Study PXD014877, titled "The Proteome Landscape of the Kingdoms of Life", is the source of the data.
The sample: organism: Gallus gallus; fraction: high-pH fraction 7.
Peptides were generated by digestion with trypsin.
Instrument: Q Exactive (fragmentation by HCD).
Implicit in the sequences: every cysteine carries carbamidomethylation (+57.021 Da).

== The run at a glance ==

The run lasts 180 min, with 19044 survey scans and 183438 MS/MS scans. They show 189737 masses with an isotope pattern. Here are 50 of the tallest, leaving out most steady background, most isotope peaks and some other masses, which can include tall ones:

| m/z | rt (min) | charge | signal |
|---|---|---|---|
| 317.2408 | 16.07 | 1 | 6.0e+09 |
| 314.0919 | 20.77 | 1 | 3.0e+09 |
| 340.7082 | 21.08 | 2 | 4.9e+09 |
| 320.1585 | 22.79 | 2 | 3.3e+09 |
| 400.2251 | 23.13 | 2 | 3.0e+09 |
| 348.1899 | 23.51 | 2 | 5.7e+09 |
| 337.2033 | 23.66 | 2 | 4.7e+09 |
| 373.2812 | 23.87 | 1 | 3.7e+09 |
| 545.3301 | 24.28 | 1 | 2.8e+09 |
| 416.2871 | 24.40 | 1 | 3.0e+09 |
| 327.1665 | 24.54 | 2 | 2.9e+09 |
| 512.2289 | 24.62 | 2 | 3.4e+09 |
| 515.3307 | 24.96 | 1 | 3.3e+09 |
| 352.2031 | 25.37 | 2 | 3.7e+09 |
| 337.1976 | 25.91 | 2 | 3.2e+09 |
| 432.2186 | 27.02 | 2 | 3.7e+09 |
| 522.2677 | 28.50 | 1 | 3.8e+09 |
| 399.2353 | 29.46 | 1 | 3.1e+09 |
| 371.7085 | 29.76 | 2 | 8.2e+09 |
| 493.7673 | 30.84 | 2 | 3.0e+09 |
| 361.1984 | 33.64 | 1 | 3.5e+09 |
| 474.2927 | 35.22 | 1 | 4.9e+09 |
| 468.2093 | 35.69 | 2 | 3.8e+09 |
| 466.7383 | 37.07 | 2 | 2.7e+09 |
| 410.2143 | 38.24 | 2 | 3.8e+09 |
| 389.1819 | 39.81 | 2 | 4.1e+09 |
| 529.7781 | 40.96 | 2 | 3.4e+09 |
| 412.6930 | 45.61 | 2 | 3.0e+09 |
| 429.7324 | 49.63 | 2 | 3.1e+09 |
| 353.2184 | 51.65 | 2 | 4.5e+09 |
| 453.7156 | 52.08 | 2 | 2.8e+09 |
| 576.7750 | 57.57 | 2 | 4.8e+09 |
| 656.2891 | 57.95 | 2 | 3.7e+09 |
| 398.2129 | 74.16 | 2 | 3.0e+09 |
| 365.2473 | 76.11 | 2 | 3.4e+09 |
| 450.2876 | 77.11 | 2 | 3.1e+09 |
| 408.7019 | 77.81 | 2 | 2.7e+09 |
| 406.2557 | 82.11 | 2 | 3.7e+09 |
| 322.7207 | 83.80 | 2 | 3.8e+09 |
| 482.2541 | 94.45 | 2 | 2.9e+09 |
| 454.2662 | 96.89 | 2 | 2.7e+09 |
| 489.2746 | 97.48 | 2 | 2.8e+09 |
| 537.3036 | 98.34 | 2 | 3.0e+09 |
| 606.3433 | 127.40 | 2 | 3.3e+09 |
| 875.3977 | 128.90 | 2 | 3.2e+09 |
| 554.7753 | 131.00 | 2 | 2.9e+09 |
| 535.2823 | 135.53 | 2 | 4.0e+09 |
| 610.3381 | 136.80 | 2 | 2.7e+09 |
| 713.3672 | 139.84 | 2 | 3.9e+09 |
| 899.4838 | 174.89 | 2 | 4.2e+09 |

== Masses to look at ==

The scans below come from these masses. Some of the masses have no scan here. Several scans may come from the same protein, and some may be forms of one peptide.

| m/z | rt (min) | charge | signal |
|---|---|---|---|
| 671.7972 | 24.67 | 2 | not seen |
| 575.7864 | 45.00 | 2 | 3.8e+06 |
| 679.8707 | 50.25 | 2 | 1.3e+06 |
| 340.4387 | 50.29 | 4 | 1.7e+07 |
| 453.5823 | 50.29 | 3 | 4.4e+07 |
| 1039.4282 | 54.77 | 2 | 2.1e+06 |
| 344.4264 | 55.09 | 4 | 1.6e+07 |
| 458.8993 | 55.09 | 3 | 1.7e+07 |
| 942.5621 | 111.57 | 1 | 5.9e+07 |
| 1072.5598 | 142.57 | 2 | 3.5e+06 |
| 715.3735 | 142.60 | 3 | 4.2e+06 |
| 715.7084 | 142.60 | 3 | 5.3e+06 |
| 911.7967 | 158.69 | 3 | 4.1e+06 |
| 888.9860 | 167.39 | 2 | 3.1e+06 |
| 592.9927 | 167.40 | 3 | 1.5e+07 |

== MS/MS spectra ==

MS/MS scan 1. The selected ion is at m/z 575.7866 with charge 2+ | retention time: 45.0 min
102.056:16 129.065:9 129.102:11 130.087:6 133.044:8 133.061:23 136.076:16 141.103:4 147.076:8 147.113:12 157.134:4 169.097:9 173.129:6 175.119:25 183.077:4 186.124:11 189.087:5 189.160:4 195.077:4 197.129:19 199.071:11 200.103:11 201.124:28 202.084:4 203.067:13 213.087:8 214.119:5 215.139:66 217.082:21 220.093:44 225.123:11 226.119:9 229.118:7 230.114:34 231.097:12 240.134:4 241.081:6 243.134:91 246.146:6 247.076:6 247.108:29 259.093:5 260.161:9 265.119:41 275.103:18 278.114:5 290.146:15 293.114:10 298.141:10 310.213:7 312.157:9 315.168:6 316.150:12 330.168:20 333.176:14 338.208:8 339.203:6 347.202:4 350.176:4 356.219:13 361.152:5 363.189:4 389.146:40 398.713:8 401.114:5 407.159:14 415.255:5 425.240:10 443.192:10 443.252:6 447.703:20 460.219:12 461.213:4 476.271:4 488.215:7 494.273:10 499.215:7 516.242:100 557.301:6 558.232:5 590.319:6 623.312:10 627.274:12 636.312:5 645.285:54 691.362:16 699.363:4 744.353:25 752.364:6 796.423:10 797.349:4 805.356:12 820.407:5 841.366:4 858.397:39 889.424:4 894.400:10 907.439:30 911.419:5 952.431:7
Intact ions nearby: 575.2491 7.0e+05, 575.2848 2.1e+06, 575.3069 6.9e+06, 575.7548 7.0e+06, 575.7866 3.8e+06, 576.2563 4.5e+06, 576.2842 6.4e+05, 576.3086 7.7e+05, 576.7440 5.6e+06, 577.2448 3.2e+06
Assigned peaks:
ion	m/z
a1+	102.056
y1-H2O+	129.102
y1-NH3+	130.087
y1+	147.113
a2+	215.139
b2-H2O+	225.123
b2+	243.134
b3-H2O+	312.157
b3+	330.168
y4+	476.271
y5+	590.319
y6+	691.362
y7+	820.407
y8-H2O+	889.424
y8+	907.439
Possible identities: {"EISETNESLK with an M+1 precursor": "confident"}

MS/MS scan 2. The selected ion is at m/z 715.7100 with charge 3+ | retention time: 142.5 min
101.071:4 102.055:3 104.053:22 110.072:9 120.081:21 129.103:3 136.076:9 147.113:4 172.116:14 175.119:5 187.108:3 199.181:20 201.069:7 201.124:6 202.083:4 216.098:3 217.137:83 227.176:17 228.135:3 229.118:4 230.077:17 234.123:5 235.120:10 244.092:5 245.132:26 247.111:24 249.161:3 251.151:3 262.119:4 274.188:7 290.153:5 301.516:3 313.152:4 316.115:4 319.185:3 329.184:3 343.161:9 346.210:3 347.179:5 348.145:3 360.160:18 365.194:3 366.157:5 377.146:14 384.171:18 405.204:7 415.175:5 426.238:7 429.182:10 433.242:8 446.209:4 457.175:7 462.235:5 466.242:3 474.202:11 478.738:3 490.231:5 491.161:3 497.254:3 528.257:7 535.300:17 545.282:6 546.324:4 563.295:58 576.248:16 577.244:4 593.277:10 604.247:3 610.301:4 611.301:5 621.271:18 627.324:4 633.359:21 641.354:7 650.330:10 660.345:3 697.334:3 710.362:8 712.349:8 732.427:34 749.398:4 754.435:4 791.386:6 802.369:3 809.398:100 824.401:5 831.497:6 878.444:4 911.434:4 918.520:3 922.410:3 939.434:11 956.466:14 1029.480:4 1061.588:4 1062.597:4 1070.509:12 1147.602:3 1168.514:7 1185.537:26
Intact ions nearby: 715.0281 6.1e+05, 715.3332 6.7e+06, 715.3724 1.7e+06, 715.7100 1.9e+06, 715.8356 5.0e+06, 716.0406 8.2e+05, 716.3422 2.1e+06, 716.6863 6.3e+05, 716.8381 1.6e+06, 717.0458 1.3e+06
Assigned peaks:
ion	m/z
Q immonium	101.071
E immonium	102.055
y1-H2O+	129.103
y1+	147.113
a2+	199.181
y2-NH3+	201.124
b2+	227.176
y3-NH3+	329.184
y3+	346.210
y4+	433.242
y5+	546.324
y6+	633.359
b6+	641.354
y7+	732.427
b7+	754.435
y8+	831.497
y9+	918.520
y11+	1147.602
Possible identities: {"LIVDEAINEDNSVVSLSQAK with an M+1 precursor": "fairly confident"}

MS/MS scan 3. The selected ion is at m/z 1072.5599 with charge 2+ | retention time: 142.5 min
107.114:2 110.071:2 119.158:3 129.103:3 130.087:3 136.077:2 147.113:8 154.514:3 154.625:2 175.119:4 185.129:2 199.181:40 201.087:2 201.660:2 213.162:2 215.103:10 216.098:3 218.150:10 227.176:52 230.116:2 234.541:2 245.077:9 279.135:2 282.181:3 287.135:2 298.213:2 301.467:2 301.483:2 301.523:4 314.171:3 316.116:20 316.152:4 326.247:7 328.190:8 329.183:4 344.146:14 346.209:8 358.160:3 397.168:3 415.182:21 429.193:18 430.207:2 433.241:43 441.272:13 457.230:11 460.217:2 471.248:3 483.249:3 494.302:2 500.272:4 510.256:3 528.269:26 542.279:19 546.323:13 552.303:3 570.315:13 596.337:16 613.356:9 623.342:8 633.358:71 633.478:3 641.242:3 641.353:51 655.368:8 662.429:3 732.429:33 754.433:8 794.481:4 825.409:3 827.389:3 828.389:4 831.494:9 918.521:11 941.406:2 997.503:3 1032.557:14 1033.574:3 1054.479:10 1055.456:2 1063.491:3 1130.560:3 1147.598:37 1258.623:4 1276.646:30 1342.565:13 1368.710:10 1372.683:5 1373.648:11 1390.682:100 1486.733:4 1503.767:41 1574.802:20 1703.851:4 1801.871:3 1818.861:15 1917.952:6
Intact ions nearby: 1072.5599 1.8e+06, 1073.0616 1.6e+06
Assigned peaks:
ion	m/z
y1-H2O+	129.103
y1-NH3+	130.087
y1+	147.113
int. AI	185.129
a2+	199.181
int. EA	201.087
int. IV	213.162
int. VD	215.103
int. SQ	216.098
y2+	218.150
b2+	227.176
int. DE	245.077
int. SQA	287.135
int. EAI	314.171
int. DEA	316.116
b3+	326.247
y3-NH3+	329.183
int. VDE	344.146
y3+	346.209
int. VDEA	415.182
y4+	433.241
b4+	441.272
int. IVDE	457.230
y5+	546.323
b5-H2O+	552.303
b5+	570.315
a6+	613.356
b6-H2O+	623.342
y6+	633.358
b6+	641.353
y7+	732.429
b7+	754.433
y8+	831.494
y9+	918.521
y11-NH3+	1130.560
y11+	1147.598
y12-H2O+	1258.623
y12+	1276.646
y13-H2O+	1372.683
y13-NH3+	1373.648
y13+	1390.682
y14-NH3+	1486.733
y14+	1503.767
y15+	1574.802
y16+	1703.851
y17+	1818.861
y18+	1917.952
Possible identities: {"LIVDEAINEDNSVVSLSQAK": "confident"}

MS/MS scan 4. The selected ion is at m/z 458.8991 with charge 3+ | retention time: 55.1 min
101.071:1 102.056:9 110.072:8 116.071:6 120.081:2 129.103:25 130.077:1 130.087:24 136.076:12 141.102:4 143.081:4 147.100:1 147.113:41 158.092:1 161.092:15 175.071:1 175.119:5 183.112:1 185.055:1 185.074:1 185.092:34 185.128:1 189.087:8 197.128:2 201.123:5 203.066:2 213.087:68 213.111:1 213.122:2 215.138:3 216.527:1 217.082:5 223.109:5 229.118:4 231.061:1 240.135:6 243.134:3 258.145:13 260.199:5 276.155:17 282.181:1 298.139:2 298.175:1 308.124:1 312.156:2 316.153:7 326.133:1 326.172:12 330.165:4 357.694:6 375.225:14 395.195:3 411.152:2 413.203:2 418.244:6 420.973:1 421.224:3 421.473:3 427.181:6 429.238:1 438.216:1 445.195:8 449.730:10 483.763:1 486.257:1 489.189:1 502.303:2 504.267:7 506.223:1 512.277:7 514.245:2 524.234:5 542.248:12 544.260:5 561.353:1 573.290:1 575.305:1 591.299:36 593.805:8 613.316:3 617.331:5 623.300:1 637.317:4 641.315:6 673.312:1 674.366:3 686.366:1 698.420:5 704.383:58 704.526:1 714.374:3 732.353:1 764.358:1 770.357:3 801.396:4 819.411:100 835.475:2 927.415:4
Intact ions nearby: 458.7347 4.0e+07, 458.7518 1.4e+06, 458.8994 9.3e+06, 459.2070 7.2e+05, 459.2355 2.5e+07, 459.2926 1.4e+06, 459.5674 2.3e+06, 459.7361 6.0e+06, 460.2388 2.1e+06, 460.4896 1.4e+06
Assigned peaks:
ion	m/z
H immonium	110.072
y1-H2O+	129.103
y1-NH3+	130.087
Y immonium	136.076
y1+	147.113
a2+	161.092
b2+	189.087
y2+	260.199
y7++	418.244
y8++	483.763
y9++	512.277
y5+	561.353
y10++	593.805
y11++	637.317
y6+	698.420
y7+	835.475
Possible identities: {"TSYGMHHTSLLK": "confident"}

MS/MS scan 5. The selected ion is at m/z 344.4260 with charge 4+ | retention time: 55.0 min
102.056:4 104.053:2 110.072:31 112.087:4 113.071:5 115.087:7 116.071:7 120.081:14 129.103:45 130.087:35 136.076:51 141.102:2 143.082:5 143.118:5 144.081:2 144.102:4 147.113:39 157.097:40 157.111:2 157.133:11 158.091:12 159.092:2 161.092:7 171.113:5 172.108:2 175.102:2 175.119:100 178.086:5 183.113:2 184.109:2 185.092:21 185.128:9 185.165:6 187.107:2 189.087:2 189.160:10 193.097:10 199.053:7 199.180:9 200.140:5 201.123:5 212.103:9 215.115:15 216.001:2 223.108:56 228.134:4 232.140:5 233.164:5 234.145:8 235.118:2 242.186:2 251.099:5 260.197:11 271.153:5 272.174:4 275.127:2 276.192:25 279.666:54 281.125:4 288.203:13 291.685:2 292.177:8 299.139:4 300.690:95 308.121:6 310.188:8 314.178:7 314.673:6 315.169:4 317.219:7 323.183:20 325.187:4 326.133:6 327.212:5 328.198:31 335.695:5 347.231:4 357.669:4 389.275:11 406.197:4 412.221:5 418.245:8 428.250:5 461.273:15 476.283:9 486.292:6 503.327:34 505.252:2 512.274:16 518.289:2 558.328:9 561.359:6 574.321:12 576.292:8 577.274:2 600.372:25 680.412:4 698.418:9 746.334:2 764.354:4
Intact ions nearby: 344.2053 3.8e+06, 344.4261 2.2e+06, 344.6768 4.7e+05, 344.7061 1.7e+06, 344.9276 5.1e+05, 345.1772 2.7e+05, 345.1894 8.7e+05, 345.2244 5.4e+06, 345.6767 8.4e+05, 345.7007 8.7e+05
Same neutral mass as scan 4, at another charge and at about the same time. Shared peaks include that scan's b2+, y1+, y2+, y5+, y6+, y7++ and y9++.
Assigned peaks:
ion	m/z
M immonium	104.053
H immonium	110.072
y1-H2O+	129.103
y1-NH3+	130.087
Y immonium	136.076
y1+	147.113
a2+	161.092
b2+	189.087
y2-H2O+	242.186
y2+	260.197
y7++	418.245
y9++	512.274
y5+	561.359
y6-H2O+	680.412
y6+	698.418
Possible identities: {"TSYGMHHTSLLK": "fairly confident"}

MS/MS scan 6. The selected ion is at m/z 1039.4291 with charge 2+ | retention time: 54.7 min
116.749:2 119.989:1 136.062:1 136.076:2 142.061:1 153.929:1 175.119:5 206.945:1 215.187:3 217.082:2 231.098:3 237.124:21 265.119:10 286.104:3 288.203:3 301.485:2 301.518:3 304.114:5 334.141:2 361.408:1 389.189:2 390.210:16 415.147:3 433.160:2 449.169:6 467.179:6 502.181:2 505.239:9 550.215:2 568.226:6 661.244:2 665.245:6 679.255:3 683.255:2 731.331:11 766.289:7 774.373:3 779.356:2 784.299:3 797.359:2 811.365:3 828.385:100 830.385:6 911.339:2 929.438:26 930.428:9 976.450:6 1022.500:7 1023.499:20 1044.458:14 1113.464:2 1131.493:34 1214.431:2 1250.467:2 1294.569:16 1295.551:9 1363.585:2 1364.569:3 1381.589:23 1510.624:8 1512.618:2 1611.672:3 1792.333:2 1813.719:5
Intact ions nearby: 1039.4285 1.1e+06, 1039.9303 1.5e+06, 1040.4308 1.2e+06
Assigned peaks:
ion	m/z
Y immonium	136.076
y1+	175.119
int. DT	217.082
int. TE	231.098
a2+	237.124
b2+	265.119
int. SDT-H2O	286.104
int. SDT	304.114
b3-H2O+	334.141
y3+	390.210
b4-H2O+	449.169
b4+	467.179
y4+	505.239
b5-H2O+	550.215
b5+	568.226
b6-H2O+	679.255
y6+	731.331
b7-H2O+	766.289
b7+	784.299
y7-NH3+	811.365
y7+	828.385
y8+	929.438
y9+	1044.458
y10-H2O+	1113.464
y10+	1131.493
b11+	1250.467
y11+	1294.569
y12-H2O+	1363.585
y12-NH3+	1364.569
y12+	1381.589
y13+	1510.624
y14+	1611.672
y16+	1813.719
Possible identities: {"TYSDTESYSDTPPEDSQR": "confident"}

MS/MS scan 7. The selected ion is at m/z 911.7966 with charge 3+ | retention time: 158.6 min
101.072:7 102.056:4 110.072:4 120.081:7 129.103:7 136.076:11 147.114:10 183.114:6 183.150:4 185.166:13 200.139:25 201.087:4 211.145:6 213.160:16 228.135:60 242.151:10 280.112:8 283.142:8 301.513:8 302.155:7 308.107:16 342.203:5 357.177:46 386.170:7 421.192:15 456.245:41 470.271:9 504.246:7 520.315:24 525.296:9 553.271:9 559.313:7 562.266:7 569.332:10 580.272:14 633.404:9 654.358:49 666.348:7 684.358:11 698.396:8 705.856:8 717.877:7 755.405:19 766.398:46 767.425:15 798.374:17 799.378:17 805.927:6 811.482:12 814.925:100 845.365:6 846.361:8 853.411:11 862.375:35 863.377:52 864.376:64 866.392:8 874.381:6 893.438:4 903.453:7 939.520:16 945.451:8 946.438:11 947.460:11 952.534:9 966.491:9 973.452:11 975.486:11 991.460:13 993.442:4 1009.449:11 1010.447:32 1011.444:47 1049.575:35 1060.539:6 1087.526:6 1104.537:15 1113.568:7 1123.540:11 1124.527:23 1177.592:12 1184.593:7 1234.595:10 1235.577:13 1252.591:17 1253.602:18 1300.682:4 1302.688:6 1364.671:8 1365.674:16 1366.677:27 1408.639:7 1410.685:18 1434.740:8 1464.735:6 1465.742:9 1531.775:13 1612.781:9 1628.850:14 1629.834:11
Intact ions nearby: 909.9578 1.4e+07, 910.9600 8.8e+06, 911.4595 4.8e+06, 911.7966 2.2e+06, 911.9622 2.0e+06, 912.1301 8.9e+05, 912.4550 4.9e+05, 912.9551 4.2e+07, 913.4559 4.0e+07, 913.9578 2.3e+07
Assigned peaks:
ion	m/z
E immonium	102.056
F immonium	120.081
int. GAI	242.151
a2+	280.112
int. PGGA	283.142
b2+	308.107
int. PSSN	386.170
b3+	421.192
y4+	470.271
y11++	525.296
int. PPPSSN	580.272
y6+	654.358
y15++	717.877
y16++	766.398
y17-H2O++	805.927
y17++	814.925
b8-H2O+	874.381
y10+	952.534
b9-H2O+	973.452
b9+	991.460
y11+	1049.575
b10+	1104.537
y15+	1434.740
b14-H2O+	1464.735
b14-H2O+ isotope	1465.742
y16+	1531.775
y17+	1628.850
Possible identities: {"CFLPTEGSVLPPPSSNPGGAIPSPTPR with an M+1 precursor": "fairly confident"}

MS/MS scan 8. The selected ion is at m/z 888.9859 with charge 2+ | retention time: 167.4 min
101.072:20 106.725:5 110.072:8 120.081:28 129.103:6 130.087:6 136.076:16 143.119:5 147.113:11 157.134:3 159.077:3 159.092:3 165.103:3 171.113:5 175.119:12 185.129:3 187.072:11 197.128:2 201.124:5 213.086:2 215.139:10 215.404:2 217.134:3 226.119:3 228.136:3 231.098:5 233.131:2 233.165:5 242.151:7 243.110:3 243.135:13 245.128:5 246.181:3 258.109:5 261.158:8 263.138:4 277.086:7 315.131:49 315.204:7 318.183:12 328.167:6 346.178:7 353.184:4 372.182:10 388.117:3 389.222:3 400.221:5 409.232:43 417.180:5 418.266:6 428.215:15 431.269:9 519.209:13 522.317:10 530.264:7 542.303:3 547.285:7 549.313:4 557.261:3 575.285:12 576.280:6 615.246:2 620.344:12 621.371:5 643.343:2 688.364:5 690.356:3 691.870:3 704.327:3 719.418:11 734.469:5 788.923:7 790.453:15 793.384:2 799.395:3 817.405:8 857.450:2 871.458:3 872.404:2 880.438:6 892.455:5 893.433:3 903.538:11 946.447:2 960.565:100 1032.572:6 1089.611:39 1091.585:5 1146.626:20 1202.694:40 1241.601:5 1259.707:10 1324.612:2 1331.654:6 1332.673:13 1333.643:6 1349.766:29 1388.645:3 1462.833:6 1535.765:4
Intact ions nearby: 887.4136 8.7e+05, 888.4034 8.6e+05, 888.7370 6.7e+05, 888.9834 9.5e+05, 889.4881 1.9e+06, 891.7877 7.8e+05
Assigned peaks:
ion	m/z
Q immonium	101.072
H immonium	110.072
F immonium	120.081
a2+	159.077
y1+	175.119
b2+	187.072
int. LF-CO	233.165
int. QL	242.151
int. EQ	258.109
int. LF	261.158
b3+	315.131
int. QLF	389.222
a4+	400.221
y3+	409.232
b4+	428.215
y4+	522.317
a5+	547.285
b5+	575.285
b6+	688.364
y6+	734.469
b7-H2O+	799.395
b7+	817.405
y8+	960.565
y9+	1089.611
y10+	1202.694
y11+	1349.766
y12+	1462.833
Possible identities: {"GEQLFLEPELVIPHR": "confident"}
Another precursor seems to contribute: LEEM[Oxidation]INELAVAMTAVK (2+, m/z 889.46): y1+ 147.113, b2+ 243.135, y2+ 246.181, y4+ 418.266, b4+ 519.209, y6+ 620.344, y7+ 719.418, y8+ 790.453, y9+ 903.538, y10+ 1032.572, y11+ 1146.626, y12+ 1259.707

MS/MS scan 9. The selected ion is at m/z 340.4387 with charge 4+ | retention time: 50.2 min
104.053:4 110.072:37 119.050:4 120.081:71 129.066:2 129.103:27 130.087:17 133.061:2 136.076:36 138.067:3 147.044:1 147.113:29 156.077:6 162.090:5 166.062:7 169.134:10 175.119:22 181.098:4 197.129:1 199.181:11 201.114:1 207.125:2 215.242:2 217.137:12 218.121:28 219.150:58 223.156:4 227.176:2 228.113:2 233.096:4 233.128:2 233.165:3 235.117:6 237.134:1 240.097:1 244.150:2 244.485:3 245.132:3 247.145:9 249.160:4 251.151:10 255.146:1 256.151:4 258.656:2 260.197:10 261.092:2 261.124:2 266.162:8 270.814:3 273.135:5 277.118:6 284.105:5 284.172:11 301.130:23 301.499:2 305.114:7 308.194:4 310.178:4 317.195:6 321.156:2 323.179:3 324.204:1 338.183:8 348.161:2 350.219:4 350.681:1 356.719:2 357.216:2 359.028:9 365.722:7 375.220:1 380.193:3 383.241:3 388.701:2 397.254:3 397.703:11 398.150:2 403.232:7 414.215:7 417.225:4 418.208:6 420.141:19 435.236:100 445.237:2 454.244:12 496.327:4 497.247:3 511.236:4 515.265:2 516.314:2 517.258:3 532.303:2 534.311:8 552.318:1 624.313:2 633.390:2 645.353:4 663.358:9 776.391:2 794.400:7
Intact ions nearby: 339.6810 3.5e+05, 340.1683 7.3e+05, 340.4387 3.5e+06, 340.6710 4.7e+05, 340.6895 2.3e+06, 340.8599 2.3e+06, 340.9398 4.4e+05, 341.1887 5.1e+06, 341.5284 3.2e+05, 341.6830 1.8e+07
Assigned peaks:
ion	m/z
H immonium	110.072
y1-H2O+	129.103
y1-NH3+	130.087
Y immonium	136.076
y1+	147.113
y6+++	244.150
y2-H2O+	266.162
a2+	273.135
y2+	284.172
b2+	301.130
y5++	317.195
int. HLV	350.219
y6++	365.722
y3+	383.241
b3+	414.215
y4+	496.327
b4-H2O+	497.247
b4+	515.265
y5+	633.390
Possible identities: {"YHLTNPHLVHK": "confident"}

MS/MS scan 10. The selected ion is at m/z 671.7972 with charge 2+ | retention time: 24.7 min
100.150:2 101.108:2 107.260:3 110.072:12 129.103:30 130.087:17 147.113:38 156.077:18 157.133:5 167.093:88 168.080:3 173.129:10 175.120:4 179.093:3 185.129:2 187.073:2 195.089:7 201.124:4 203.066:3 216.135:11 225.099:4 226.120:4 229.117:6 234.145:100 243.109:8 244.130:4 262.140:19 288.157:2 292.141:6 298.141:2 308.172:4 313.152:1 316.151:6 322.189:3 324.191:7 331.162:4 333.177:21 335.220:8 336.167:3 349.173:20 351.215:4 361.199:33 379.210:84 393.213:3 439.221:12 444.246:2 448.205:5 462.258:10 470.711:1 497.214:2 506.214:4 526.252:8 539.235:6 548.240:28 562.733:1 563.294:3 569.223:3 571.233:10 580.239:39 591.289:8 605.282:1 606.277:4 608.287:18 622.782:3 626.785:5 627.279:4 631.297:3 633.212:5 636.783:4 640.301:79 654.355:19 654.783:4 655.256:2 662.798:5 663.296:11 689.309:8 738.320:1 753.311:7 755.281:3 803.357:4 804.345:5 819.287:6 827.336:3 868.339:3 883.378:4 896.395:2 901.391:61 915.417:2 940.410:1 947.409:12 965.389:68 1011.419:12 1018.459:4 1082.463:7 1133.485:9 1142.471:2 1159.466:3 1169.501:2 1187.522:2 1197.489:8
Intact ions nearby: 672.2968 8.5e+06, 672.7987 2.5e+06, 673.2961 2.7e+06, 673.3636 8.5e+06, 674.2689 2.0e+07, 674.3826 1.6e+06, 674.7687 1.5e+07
Assigned peaks:
ion	m/z
H immonium	110.072
y1+	156.077
a2+	173.129
b2+	201.124
y2-H2O+	225.099
y2+	243.109
b3+	288.157
y9++	470.711
y11-H2O++	562.733
b6+	627.279
precursor-H2O++	662.798
y8+	803.357
y9+	940.410
y11+	1142.471
b12-H2O+	1169.501
b12+	1187.522
Possible identities: {"SISDHSAETTASH": "tentative"}

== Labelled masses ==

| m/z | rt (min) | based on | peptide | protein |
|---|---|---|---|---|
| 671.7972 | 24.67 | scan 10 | SISDHSAETTASH (only a guess) | SMPD4, if the peptide is right |
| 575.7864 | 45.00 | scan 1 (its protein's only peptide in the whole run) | EISETNESLK with an M+1 precursor | PH domain-containing protein (Q5ZL31) (rests on one peptide) |
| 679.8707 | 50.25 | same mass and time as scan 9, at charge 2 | YHLTNPHLVHK | SMPD4 |
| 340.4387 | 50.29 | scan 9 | YHLTNPHLVHK | SMPD4 |
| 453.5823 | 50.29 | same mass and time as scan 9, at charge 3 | YHLTNPHLVHK | SMPD4 |
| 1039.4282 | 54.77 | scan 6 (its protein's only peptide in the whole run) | TYSDTESYSDTPPEDSQR | PH domain-containing protein (Q5ZL31) (rests on one peptide) |
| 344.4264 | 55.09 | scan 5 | TSYGMHHTSLLK | SMPD4 |
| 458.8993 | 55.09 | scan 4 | TSYGMHHTSLLK | SMPD4 |
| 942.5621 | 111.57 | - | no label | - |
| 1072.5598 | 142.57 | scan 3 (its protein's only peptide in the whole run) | LIVDEAINEDNSVVSLSQAK | VCP (rests on one peptide) |
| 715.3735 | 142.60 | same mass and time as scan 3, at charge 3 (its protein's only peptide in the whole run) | LIVDEAINEDNSVVSLSQAK | VCP (rests on one peptide) |
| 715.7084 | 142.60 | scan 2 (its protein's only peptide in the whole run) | LIVDEAINEDNSVVSLSQAK with an M+1 precursor | VCP (rests on one peptide) |
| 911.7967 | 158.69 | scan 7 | CFLPTEGSVLPPPSSNPGGAIPSPTPR with an M+1 precursor | SMPD4 |
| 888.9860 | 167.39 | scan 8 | GEQLFLEPELVIPHR | SMPD4 |
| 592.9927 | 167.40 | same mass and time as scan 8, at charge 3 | GEQLFLEPELVIPHR | SMPD4 |

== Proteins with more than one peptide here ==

- Scans 1 and 6: 2 peptides of PH domain-containing protein (RCJMB04_8a5, Q5ZL31). These scans cover residues 105-114 and 242-259 of its 300 residues.
- Scans 4, 5, 7, 8 and 9: 4 peptides of Sphingomyelin phosphodiesterase 4 (SMPD4, A0A8V1A0L9). These scans cover residues 215-241, 248-259, 507-521 and 761-771 of its 848 residues. Scan 10 may belong here too.